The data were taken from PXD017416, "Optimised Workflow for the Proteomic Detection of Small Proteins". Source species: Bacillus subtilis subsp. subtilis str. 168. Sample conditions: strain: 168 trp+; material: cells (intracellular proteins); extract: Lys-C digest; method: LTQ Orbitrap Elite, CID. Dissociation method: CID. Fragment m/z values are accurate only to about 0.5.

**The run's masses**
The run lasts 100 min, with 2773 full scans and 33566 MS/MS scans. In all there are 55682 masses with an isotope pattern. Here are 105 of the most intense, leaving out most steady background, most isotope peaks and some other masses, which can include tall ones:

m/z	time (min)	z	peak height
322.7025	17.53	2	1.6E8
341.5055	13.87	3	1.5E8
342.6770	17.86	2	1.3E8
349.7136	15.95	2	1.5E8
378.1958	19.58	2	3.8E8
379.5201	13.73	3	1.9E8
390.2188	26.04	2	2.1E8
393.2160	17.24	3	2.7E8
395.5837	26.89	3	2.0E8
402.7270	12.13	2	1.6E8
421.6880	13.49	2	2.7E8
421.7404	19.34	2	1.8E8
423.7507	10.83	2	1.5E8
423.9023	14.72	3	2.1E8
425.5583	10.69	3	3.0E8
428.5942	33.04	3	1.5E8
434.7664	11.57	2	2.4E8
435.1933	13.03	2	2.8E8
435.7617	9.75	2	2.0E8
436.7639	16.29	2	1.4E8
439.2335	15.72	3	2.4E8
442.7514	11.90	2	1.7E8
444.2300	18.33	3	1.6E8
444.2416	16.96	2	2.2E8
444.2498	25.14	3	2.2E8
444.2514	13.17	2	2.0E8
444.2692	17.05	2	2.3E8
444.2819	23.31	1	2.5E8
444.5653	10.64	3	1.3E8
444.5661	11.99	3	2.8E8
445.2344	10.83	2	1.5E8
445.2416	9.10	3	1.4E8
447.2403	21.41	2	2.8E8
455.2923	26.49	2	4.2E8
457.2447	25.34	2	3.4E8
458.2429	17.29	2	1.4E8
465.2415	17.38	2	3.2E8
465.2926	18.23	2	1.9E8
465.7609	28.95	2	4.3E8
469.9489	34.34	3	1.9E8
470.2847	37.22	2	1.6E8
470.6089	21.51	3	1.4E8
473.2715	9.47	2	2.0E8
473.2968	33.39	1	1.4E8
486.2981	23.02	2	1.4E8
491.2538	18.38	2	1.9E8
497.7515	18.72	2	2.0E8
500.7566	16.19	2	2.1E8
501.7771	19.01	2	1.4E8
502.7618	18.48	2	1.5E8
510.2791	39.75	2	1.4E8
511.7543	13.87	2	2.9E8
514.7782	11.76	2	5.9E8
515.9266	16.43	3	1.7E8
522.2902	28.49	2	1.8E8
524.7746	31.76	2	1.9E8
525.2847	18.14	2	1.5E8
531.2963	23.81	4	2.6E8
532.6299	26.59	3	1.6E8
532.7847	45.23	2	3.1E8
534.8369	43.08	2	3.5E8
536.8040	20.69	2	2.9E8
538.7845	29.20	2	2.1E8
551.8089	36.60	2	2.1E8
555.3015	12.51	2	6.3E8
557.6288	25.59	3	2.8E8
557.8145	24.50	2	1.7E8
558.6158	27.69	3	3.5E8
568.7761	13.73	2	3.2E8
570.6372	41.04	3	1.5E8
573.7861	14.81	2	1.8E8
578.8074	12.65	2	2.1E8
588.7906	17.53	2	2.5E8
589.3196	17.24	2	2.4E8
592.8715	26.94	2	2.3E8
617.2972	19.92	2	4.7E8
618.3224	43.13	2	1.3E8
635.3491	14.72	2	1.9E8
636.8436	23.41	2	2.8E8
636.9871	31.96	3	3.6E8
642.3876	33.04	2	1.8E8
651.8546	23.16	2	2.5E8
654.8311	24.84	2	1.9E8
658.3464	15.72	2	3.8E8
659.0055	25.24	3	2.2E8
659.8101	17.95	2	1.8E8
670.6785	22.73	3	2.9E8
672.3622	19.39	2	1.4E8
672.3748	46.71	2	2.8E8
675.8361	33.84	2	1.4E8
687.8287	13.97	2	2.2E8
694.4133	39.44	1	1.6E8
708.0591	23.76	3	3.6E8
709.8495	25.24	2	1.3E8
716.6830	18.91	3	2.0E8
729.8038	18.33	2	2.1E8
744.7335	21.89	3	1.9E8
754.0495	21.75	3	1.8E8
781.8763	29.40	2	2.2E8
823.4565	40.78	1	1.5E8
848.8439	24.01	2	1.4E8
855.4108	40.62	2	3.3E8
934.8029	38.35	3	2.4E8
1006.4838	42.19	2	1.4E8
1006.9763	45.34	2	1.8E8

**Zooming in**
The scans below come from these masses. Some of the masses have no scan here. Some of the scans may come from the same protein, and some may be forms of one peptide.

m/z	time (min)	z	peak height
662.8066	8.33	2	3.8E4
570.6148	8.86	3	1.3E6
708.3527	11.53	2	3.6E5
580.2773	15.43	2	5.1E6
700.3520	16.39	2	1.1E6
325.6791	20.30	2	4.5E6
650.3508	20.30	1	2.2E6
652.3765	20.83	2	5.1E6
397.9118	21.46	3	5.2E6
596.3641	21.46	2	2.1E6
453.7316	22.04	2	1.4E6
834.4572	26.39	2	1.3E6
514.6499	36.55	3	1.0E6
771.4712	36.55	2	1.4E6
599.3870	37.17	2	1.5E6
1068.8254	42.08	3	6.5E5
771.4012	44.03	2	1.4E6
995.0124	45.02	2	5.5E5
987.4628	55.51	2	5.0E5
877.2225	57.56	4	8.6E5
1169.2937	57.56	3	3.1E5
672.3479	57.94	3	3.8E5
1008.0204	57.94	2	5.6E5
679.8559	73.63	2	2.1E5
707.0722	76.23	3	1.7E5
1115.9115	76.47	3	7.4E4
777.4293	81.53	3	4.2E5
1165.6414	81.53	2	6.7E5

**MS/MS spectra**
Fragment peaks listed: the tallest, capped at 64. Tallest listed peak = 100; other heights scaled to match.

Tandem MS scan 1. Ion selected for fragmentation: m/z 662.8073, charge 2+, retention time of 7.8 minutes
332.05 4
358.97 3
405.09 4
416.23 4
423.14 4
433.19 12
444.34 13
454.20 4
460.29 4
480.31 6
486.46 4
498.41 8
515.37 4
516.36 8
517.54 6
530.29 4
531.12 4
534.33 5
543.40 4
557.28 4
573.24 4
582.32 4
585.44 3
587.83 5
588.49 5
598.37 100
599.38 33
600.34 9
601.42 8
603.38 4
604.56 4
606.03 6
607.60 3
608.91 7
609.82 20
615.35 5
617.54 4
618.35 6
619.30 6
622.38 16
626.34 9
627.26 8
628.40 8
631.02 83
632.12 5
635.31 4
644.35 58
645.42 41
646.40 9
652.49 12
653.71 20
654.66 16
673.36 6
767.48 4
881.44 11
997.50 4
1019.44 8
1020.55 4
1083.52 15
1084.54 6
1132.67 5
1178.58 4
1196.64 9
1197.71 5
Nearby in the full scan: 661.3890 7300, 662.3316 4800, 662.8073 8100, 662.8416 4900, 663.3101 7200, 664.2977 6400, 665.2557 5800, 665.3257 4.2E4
Match: KLSDNDTQM(+15.99)EK (99%)
Peak labels: p-H2O^2 at 653.71; y9 at 1083.52; b4 at 444.34; y5 at 652.49; y7 at 881.44; y10 at 1196.64; b9-H2O^2 at 516.36; y9 isotope at 1084.54; b6 at 673.36; y4-NH3 at 534.33; y10 isotope at 1197.71; y6 at 767.48; y3 at 423.14; y5-NH3 at 635.31

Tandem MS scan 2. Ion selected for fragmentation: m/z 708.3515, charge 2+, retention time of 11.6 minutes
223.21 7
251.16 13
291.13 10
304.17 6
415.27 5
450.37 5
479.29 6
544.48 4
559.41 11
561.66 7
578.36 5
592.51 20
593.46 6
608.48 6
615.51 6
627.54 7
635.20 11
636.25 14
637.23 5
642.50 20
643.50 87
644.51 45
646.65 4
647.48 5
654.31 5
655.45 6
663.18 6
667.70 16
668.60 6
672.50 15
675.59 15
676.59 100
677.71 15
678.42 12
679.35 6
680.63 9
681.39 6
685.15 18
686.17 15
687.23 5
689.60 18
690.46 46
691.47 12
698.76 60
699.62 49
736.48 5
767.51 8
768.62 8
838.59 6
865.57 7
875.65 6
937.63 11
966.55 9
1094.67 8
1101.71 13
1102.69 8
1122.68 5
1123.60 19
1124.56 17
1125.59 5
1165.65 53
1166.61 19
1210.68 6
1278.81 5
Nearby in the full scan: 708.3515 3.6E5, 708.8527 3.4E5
Match: HIAQTESAVNAM(+15.99)K (99%)
Peak labels: y11 at 1165.65; y11 isotope at 1166.61; b2 at 251.16; b9 at 937.63; y9 at 966.55; b6 at 680.63; b7 at 767.51; a2 at 223.21; y8 at 865.57; b3-H2O at 304.17; b8 at 838.59; y4 at 479.29; b11 at 1122.68; y7 at 736.48; b4 at 450.37; y12 at 1278.81; y5 at 578.36

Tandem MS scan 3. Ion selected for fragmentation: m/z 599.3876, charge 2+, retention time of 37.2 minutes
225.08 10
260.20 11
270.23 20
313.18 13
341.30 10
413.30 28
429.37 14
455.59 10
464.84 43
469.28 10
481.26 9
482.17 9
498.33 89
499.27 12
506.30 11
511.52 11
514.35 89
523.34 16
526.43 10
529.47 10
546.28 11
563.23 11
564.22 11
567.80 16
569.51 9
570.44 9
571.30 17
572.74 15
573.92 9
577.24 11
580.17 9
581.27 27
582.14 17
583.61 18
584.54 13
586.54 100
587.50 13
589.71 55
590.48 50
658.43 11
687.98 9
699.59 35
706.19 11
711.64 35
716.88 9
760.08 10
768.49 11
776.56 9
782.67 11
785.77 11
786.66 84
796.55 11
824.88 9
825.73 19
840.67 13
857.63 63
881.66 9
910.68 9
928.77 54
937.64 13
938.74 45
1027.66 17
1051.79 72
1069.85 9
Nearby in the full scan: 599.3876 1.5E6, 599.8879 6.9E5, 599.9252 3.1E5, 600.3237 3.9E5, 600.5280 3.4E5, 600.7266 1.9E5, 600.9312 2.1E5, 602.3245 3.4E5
Match: GIVAASLGRLLK (99%)
Peak labels: y5 at 586.54; y10^2 at 514.35; y7 at 786.66; b11 at 1051.79; y8 at 857.63; y9 at 928.77; b10 at 938.74; y9^2 at 464.84; y6 at 699.59; b3 at 270.23; b9 at 825.73; y10 at 1027.66; y8^2 at 429.37; y5 isotope at 587.50; y8-NH3 at 840.67; y4-H2O at 511.52; y2 at 260.20; y4 at 529.47; b4 at 341.30; y5-NH3 at 569.51; y9-H2O or a10 at 910.68

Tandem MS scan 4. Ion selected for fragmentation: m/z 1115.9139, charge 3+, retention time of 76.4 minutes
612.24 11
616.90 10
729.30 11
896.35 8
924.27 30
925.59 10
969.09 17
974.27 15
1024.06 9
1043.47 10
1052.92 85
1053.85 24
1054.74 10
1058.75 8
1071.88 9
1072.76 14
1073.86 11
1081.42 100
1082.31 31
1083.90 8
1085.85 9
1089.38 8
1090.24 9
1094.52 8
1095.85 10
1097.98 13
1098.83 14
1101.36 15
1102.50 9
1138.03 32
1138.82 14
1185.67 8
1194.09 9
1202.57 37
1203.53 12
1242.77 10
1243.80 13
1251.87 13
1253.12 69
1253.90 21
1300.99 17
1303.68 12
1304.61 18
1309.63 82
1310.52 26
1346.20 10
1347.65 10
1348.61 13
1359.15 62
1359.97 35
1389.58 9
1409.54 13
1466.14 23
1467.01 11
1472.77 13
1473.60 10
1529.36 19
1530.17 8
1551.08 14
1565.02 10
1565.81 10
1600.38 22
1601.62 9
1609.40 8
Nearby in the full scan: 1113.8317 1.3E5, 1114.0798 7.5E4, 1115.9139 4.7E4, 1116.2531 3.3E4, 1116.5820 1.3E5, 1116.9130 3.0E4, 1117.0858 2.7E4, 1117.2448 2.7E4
Match: ETNADVVITEIGGTVGDIESLPFLEAIRQMK (90%)
Peak labels: y20^2 at 1081.42; y19^2 at 1052.92; y24^2 at 1309.63; y23^2 at 1253.12; y25^2 at 1359.15; y22^2 at 1202.57; y21^2 at 1138.03; y16^2 at 924.27; y27^2 at 1466.14; b6-H2O at 612.24; b7 at 729.30; b12 at 1242.77; y18^2 at 1024.06; b11 at 1185.67

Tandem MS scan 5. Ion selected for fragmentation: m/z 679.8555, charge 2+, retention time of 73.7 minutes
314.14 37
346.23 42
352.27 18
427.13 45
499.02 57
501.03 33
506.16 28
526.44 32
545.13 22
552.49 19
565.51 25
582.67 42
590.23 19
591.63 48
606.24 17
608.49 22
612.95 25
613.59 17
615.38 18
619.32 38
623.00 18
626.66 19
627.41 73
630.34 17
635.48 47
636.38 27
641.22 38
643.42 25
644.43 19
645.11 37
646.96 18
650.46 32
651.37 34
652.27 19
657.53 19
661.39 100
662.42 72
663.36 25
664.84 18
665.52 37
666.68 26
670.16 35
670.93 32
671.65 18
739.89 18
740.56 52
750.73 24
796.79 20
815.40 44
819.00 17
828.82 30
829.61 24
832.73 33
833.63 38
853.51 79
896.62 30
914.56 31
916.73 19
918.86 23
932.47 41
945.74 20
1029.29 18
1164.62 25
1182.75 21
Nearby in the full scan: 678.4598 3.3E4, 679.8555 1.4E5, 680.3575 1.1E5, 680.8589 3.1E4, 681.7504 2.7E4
Match: (+26.02)-TGEIVDVIDTIAS (90%)
Peak labels: b8 at 853.51; b7 at 740.56; b4 at 427.13; y9 at 932.47; y8 at 833.63; y6 at 619.32; b6 at 641.22; b3 at 314.14; b5 at 526.44; y5 at 506.16; b11-H2O at 1164.62; b11 at 1182.75

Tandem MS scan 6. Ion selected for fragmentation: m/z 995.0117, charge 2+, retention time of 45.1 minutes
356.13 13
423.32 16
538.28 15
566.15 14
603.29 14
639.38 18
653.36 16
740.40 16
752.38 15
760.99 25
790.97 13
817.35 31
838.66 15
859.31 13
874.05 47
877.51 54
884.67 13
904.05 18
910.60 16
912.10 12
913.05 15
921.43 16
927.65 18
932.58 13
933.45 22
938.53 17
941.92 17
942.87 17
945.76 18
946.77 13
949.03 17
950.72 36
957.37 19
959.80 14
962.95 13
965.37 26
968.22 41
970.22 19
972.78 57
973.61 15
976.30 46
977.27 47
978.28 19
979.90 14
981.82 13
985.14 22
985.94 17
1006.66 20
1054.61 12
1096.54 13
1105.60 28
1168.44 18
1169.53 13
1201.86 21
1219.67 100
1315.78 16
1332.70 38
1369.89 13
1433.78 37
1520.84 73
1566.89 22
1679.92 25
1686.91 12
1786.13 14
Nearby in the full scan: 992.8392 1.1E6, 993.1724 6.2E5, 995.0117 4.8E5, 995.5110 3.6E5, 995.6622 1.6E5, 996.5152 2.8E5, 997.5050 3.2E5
Match: IEILSTINVEHSDDLYK (99%)
Peak labels: y10 at 1219.67; y13 at 1520.84; y7 at 877.51; y15^2 at 874.05; y11 at 1332.70; y12 at 1433.78; y14^2 at 817.35; y9 at 1105.60; y13^2 at 760.99; b15 at 1679.92; b14 at 1566.89; y8 at 1006.66; b6-H2O at 639.38; y16^2 at 938.53; y6 at 740.40; y5 at 653.36; y3 at 423.32; y4 or b5-H2O at 538.28; b8 at 884.67

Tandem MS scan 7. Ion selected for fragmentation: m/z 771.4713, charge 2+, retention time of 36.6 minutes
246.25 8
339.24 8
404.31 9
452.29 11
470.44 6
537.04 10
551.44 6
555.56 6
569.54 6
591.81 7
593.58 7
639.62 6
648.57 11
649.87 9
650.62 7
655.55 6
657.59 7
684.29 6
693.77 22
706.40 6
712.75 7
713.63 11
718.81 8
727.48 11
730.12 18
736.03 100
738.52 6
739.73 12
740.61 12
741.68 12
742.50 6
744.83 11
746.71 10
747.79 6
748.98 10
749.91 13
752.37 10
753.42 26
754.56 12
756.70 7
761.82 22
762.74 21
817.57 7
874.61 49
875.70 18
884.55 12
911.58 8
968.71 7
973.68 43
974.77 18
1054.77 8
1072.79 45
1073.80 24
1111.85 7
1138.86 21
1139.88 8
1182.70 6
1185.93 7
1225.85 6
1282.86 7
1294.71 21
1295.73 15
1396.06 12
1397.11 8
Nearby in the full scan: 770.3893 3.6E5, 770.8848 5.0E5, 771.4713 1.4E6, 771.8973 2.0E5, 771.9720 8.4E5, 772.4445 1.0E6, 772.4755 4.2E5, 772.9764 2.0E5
Match: GVSLIVVGSRGISGLK (99%)
Peak labels: y9 at 874.61; y11 at 1072.79; y10 at 973.68; y11 isotope at 1073.80; y14^2 at 693.77; b12 at 1138.86; y9 isotope at 875.70; y10 isotope at 974.77; b15 at 1396.06; b5-H2O at 452.29; y7-NH3 at 713.63; y11^2 at 537.04; y4 at 404.31; y11-H2O at 1054.77; b12 isotope at 1139.88; b4-H2O at 339.24; b15 isotope at 1397.11; b10 at 968.71; y12 at 1185.93; y8 at 817.57; b14 at 1282.86; y12^2 at 593.58; b5 at 470.44; b6 at 569.54; b6-H2O at 551.44; b13 at 1225.85

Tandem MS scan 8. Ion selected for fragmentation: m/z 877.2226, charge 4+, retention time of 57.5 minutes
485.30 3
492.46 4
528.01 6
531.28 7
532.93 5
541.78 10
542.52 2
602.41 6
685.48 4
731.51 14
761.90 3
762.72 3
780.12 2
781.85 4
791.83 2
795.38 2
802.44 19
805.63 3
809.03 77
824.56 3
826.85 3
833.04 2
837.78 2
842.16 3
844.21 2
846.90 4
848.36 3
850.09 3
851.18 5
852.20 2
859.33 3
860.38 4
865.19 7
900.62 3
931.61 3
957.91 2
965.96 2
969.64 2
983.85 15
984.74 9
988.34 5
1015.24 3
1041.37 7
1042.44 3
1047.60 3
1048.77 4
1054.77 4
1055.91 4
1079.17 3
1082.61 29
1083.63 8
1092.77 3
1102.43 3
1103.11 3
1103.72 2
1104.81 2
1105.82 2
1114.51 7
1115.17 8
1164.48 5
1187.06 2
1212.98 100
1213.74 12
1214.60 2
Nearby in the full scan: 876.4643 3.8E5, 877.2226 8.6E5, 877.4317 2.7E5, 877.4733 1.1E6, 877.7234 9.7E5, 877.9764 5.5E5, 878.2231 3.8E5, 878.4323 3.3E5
Match: ISGVRTAPSNVPVFNPAFDITPHDLISGIITEK (90%)
Peak labels: y22^2 at 1212.98; y22^3 at 809.03; b11 at 1082.61; y18^2 at 983.85; b11^2 at 541.78; b11 isotope at 1083.63; y8 at 860.38; b7 at 685.48

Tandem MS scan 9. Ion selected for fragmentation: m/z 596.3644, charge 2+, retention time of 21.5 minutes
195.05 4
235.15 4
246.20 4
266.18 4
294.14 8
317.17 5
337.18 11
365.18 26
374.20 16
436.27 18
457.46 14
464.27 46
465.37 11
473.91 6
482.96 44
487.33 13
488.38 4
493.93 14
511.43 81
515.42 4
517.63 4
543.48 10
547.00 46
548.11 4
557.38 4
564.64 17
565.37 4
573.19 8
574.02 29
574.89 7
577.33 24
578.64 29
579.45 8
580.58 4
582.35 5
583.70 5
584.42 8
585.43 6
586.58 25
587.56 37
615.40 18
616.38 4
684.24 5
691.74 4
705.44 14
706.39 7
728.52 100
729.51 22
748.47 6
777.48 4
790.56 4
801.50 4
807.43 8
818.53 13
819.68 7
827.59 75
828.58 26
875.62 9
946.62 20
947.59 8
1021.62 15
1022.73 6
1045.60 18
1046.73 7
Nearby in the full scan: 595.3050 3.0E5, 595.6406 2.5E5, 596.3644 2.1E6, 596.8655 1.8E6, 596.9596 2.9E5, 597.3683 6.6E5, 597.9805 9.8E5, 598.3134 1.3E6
Match: VAGHVLQIGAVK (99%)
Peak labels: y7 at 728.52; y10^2 at 511.43; y8 at 827.59; b5 at 464.27; y11^2 at 547.00; y9^2 at 482.96; p-H2O^2 at 587.56; y8 isotope at 828.58; b4 at 365.18; b6 at 577.33; y7 isotope at 729.51; b10 at 946.62; y6 at 615.40; b11 at 1045.60; a5 at 436.27; y4 at 374.20; y10 at 1021.62; b7 at 705.44; y5 at 487.33; b8 at 818.53; b5 isotope at 465.37; a4 at 337.18; b9 at 875.62; b8 isotope at 819.68; b7 isotope at 706.39; b11 isotope at 1046.73; y10 isotope at 1022.73; y3 at 317.17; y6 isotope at 616.38; y5 isotope at 488.38; y2 at 246.20; a8 at 790.56; b8-NH3 at 801.50

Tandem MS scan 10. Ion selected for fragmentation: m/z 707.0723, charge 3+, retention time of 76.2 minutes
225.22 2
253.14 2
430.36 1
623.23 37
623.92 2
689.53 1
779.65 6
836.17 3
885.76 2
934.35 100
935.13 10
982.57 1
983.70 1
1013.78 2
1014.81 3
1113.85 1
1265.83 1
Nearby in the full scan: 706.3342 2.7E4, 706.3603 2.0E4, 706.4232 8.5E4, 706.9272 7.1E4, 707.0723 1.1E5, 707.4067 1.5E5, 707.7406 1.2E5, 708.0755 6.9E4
Match: no reliable match

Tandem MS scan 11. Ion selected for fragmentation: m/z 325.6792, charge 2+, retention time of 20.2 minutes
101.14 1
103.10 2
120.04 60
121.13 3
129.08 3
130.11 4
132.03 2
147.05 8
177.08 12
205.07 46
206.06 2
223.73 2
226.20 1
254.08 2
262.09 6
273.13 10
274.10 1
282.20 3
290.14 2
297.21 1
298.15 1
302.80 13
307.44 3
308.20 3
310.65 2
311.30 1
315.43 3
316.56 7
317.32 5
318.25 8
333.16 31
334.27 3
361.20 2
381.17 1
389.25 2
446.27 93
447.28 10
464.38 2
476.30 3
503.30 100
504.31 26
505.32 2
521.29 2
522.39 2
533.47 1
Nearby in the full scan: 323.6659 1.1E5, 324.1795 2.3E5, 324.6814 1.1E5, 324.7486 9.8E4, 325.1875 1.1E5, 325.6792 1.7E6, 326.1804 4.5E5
Match: GFIGASV (85%)
Peak labels: y5 at 446.27; F immonium at 120.04; y2 or b2 at 205.07; y4 at 333.16; a2 at 177.08; y5 isotope at 447.28; b3 at 318.25

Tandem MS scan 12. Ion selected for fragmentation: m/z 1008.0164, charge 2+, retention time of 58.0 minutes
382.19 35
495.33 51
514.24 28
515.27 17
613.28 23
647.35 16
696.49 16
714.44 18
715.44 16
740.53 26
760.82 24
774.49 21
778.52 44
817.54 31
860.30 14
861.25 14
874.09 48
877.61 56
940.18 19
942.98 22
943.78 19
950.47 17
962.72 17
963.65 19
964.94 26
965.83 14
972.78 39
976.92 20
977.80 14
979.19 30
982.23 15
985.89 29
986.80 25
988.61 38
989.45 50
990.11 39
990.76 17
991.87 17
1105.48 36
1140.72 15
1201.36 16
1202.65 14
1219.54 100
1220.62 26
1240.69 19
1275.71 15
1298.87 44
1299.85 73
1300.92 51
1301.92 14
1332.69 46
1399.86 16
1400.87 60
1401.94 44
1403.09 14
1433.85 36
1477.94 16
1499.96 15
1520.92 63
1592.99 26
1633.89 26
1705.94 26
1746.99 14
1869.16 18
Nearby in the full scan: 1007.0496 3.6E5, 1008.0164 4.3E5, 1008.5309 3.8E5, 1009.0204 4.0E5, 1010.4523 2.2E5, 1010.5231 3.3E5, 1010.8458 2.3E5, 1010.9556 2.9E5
Relative to scan 6, this peptide measures about 26.01 Da heavier. Recurring here: scan 6's y9, y10, y11, y12, y13, y13^2, y14^2 and y15^2. Shifted by that mass: scan 6's b14 to 1592.99, b15 to 1705.94.
Match: (+26.02)-IEILSTINVEHSDDLYK (85%)
Peak labels: y10 at 1219.54; y13 at 1520.92; y7 at 877.61; b4 at 495.33; y15^2 at 874.09; y11 at 1332.69; b7-H2O at 778.52; y12 at 1433.85; y9 at 1105.48; b3 at 382.19; y14^2 at 817.54; b14 at 1592.99; y6 at 740.53; b15 at 1705.94; y14 at 1633.89; y10 isotope at 1220.62; y13^2 at 760.82; b16 at 1869.16; b13 at 1477.94; b11 at 1275.71; y15 at 1746.99; y10-NH3 at 1202.65

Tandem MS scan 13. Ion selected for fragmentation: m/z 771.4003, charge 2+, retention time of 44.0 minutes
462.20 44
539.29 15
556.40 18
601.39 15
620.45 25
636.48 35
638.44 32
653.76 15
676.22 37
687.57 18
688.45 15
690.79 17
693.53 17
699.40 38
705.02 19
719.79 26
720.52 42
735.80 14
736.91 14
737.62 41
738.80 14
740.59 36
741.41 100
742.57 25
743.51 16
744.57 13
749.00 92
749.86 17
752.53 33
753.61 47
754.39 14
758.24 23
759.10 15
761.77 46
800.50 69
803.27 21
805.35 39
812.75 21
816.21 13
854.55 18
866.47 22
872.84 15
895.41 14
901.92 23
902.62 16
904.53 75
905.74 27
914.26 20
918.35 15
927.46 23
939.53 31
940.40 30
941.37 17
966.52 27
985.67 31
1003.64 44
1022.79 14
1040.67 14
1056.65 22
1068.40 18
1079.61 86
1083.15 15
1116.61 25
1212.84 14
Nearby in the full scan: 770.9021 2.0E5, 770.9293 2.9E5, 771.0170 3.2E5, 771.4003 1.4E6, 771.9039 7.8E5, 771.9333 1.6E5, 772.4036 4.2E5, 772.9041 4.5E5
Match: GSPIALVVENNDWK (99%)
Peak labels: y7 at 904.53; y8 at 1003.64; b8 at 737.62; y6 at 805.35; y12^2 at 699.40; y5 at 676.22; b7 at 638.44; b7-H2O at 620.45; y9 at 1116.61; b9 at 866.47; b6 at 539.29; b8 isotope at 738.80

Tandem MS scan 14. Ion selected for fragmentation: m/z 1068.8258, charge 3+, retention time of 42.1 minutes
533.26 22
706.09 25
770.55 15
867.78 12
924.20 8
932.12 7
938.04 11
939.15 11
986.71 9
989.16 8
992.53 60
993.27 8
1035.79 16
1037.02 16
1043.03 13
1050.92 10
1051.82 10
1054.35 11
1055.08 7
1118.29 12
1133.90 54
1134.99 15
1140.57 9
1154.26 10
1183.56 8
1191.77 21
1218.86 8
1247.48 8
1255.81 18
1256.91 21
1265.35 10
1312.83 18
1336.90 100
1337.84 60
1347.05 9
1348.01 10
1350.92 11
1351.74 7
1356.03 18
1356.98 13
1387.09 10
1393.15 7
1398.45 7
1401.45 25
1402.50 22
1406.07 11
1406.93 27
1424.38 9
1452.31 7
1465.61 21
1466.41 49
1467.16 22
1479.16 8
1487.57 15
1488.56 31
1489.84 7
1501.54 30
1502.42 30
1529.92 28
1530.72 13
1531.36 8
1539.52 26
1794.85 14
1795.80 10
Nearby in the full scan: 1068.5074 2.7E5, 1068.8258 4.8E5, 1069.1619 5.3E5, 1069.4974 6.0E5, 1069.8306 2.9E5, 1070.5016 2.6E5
Match: TEYTSIEDLQRVTEESPVRC(+57.02)YDEEAGK (99%)
Peak labels: b22^2 at 1336.90; y25^3 at 992.53; y19^2 at 1133.90; b25^2 at 1501.54; b26^2 at 1529.92; y13 at 1539.52; b23^2 at 1401.45; y12^2 at 706.09; y5 at 533.26; b24^2 at 1465.61; y21^2 at 1255.81; y23^2 at 1356.03; y25^2 at 1487.57; y13^2 at 770.55; b15 at 1794.85; y24^2 at 1406.07; y24^3 at 938.04; b15 isotope at 1795.80

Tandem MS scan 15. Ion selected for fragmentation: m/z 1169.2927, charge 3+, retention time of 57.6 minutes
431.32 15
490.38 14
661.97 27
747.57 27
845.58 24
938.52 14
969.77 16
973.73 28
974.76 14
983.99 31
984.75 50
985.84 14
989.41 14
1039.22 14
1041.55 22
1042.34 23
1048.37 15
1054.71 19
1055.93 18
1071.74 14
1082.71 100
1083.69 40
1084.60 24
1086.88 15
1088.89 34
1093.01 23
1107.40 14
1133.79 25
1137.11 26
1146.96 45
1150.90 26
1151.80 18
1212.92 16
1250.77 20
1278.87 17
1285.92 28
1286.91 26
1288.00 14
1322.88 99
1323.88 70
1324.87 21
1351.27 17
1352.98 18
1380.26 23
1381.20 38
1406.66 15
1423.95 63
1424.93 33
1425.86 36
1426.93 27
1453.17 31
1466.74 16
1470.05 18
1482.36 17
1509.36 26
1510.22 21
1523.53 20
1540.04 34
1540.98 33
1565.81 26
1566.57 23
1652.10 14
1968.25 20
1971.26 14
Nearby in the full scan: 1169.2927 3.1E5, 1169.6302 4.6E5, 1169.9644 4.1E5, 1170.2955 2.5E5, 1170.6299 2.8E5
Same neutral mass as scan 8, in a different charge state and at about the same time. The peaks in common include scan 8's b11, y18^2 and y22^2.
Match: ISGVRTAPSNVPVFNPAFDITPHDLISGIITEK (90%)
Peak labels: b11 at 1082.71; y12 at 1322.88; y13 at 1423.95; b11 isotope at 1083.69; b14 at 1425.86; b15 at 1540.04; y10 at 1088.89; b15 isotope at 1540.98; y13 isotope at 1424.93; y18^2 at 983.99; y9 at 973.73; b14 isotope at 1426.93; y12^2 at 661.97; y7 at 747.57; b30^2 at 1565.81; b17-H2O^2 or b24^3 at 845.58; b21^2 at 1093.01; b26^2 at 1380.26; b20^2 at 1042.34; a11 at 1054.71; b13 at 1278.87; y22^2 at 1212.92; y4 at 490.38; y9 isotope at 974.76; y10-NH3 at 1071.74; y15 at 1652.10

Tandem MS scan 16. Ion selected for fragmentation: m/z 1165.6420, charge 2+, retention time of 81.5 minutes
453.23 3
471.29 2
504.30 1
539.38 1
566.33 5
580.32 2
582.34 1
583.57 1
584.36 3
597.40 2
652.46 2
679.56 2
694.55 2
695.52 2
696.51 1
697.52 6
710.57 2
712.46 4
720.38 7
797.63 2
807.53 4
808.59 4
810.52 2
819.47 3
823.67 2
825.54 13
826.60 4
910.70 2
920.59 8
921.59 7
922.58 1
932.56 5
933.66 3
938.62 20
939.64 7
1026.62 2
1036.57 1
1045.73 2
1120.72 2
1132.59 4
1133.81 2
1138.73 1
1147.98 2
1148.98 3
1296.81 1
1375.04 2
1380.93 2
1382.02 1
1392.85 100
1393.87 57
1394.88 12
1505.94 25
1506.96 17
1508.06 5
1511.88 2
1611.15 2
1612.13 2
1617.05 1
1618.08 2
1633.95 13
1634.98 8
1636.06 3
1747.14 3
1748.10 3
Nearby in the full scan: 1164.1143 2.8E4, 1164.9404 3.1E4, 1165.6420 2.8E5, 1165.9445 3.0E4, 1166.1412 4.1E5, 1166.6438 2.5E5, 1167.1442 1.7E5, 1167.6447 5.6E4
Match: ELLDLLQLPYSIIVSEVEEK (99%)
Peak labels: y12 at 1392.85; y12 isotope at 1393.87; y13 at 1505.94; b8 at 938.62; y13 isotope at 1506.96; y14 at 1633.95; b7 at 825.54; b8-H2O at 920.59; y14 isotope at 1634.98; y6 at 720.38; b8 isotope at 939.64; b6 at 697.52; y8 at 932.56; b5-H2O at 566.33; y10 at 1132.59; b7 isotope at 826.60; b7-H2O at 807.53; y15 at 1747.14; y7 at 819.47; b5 at 584.36; y15 isotope at 1748.10; b4-H2O at 453.23; y8 isotope at 933.66; b6-H2O at 679.56; a8 at 910.70; y4 at 504.30

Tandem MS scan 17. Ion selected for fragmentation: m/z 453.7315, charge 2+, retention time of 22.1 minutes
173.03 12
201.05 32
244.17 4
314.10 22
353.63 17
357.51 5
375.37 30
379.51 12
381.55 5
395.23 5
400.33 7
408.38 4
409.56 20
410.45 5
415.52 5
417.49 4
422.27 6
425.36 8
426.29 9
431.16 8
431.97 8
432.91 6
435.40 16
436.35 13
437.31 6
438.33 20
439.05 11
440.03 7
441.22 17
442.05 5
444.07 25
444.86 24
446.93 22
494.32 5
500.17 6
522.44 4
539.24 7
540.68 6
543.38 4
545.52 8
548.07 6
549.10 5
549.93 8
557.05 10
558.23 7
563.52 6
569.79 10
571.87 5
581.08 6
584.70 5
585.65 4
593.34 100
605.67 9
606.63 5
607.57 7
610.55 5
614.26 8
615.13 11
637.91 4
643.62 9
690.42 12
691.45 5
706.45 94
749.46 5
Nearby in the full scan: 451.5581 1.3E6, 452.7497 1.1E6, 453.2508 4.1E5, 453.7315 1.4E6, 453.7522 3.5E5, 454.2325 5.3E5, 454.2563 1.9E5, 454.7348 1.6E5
Match: no peptide assigned

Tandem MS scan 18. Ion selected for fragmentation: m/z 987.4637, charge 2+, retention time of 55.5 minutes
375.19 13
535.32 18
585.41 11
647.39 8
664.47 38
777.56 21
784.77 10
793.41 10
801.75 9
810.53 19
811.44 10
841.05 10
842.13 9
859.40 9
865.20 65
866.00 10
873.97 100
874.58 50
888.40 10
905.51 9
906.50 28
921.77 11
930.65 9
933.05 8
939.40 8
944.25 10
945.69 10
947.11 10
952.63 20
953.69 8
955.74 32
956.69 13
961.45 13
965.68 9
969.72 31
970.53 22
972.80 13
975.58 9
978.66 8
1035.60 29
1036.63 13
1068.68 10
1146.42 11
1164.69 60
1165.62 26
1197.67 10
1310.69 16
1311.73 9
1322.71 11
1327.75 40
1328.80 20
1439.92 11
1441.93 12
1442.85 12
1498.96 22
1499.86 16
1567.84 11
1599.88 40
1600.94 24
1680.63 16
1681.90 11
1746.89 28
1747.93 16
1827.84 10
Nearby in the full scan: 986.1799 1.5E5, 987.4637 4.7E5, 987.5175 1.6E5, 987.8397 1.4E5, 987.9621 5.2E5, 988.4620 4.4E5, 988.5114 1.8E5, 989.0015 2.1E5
Match: (+57.02)-GIM(+15.99)TGNYEEEIEQLFK (80%)
Peak labels: y14^2 at 873.97; y14-H2O^2 at 865.20; y9 at 1164.69; y10 at 1327.75; y13 at 1599.88; y5 at 664.47; y8 at 1035.60; y7 at 906.50; y14 at 1746.89; y9 isotope at 1165.62; y13 isotope at 1600.94; y6 at 777.56; y10 isotope at 1328.80; b7 at 810.53; y4 at 535.32; y14 isotope at 1747.93; b11 at 1310.69; y8 isotope at 1036.63; b3 at 375.19; y11 isotope at 1442.85; y11 at 1441.93; b13 at 1567.84; b7 isotope at 811.44; b7-NH3 at 793.41; b15 at 1827.84; b10 at 1197.67; b11 isotope at 1311.73; y15^2 at 930.65; p-H2O^2 at 978.66; b8 at 939.40; b6 at 647.39

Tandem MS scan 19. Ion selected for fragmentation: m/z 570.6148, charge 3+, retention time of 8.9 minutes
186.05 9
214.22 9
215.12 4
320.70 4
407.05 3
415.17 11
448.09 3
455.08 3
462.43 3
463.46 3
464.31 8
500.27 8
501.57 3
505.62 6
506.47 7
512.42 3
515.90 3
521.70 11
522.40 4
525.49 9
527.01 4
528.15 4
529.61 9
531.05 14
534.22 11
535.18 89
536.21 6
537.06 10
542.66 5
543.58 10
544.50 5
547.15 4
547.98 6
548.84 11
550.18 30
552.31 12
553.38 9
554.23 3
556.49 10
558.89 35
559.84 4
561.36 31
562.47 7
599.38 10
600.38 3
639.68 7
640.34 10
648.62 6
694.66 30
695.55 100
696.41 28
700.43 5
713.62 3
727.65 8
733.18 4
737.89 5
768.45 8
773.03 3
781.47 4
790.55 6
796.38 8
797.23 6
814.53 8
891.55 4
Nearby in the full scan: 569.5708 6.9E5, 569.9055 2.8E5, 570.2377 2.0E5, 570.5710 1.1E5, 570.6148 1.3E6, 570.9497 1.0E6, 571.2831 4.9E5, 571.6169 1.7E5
Match: no reliable match

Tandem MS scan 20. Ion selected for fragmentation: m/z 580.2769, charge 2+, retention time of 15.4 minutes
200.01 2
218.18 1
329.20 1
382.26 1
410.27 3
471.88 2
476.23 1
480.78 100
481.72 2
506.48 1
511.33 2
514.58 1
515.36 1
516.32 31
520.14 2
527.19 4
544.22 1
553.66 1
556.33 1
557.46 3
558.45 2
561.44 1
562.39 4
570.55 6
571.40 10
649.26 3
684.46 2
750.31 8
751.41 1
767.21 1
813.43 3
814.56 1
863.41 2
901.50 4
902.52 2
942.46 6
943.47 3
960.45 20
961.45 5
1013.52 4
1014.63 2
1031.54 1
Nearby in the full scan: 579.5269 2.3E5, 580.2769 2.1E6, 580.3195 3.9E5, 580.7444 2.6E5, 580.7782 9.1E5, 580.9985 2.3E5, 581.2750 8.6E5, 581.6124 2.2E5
Match: GAAPITEDEEK (99%)
Peak labels: y8^2 at 480.78; y9^2 at 516.32; y8 at 960.45; p-H2O^2 at 571.40; y6 at 750.31; y8-H2O at 942.46; y8 isotope at 961.45; b5 at 410.27; y5 at 649.26; b3 at 200.01; y7 at 863.41; y8-H2O^2 at 471.88; b6 at 511.33; y6 isotope at 751.41

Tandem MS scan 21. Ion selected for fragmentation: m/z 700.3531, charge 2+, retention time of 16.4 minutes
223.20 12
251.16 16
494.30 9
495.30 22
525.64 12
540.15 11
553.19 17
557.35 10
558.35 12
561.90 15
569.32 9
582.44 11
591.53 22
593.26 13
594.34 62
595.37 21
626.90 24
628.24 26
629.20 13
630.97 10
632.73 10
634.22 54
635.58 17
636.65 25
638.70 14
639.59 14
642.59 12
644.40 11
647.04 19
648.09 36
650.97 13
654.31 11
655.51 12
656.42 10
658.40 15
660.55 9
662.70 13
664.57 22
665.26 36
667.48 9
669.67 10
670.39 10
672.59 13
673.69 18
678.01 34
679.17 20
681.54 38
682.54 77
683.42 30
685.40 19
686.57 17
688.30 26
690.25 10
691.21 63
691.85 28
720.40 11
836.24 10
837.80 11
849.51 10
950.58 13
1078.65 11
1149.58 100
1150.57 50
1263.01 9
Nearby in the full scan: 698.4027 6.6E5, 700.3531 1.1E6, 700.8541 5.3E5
Against scan 2, the neutral mass is about 16.00 Da lighter. The peaks in common include scan 2's b2. Moved by the same mass: that scan's y7 to 720.40, y8 to 849.51, y9 to 950.58, y11 to 1149.58.
Match: HIAQTESAVNAMK (99%)
Peak labels: y11 at 1149.58; p-H2O^2 at 691.21; y11 isotope at 1150.57; b2 at 251.16; y9 at 950.58; a2 at 223.20; y10 at 1078.65; y7 at 720.40; y8 at 849.51

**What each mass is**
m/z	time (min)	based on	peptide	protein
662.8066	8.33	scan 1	KLSDNDTQM(+15.99)EK	ctpA
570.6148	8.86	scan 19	no label	-
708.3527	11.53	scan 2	HIAQTESAVNAM(+15.99)K	yxiC
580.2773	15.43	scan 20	GAAPITEDEEK	aroC
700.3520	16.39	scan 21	HIAQTESAVNAMK	yxiC
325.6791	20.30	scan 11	GFIGASV	pyrG
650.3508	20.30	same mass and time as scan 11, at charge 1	GFIGASV	pyrG
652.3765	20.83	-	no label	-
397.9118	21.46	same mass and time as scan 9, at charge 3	VAGHVLQIGAVK	aroC
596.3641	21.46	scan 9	VAGHVLQIGAVK	aroC
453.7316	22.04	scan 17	no label	-
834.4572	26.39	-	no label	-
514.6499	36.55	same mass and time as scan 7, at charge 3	GVSLIVVGSRGISGLK	yxiE
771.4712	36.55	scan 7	GVSLIVVGSRGISGLK	yxiE
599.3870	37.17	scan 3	GIVAASLGRLLK	pyrG
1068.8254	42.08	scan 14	TEYTSIEDLQRVTEESPVRC(+57.02)YDEEAGK	aroC
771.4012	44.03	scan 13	GSPIALVVENNDWK	aroC
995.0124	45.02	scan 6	IEILSTINVEHSDDLYK	ypmA
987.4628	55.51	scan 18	(+57.02)-GIM(+15.99)TGNYEEEIEQLFK (uncertain)	mtnA, if the peptide is right
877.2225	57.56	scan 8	ISGVRTAPSNVPVFNPAFDITPHDLISGIITEK	mtnA
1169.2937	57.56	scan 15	ISGVRTAPSNVPVFNPAFDITPHDLISGIITEK	mtnA
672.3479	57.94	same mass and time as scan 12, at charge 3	(+26.02)-IEILSTINVEHSDDLYK	ypmA
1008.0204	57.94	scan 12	(+26.02)-IEILSTINVEHSDDLYK	ypmA
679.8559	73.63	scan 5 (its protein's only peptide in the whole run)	(+26.02)-TGEIVDVIDTIAS	ytzB (rests on one peptide)
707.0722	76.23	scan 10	no label	-
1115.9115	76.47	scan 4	ETNADVVITEIGGTVGDIESLPFLEAIRQMK	pyrG
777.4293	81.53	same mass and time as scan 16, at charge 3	ELLDLLQLPYSIIVSEVEEK	maf
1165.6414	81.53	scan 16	ELLDLLQLPYSIIVSEVEEK	maf

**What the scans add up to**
- Scans 3, 4 and 11: 3 peptides of CTP synthase (pyrG, P13242). These scans cover residues 18-29, 132-162 and 523-529 of its 535 residues.
- Scans 9, 13, 14 and 20: 4 peptides of Chorismate synthase (aroC, P31104). These scans cover residues 69-82, 89-99, 159-170 and 174-200 of its 390 residues.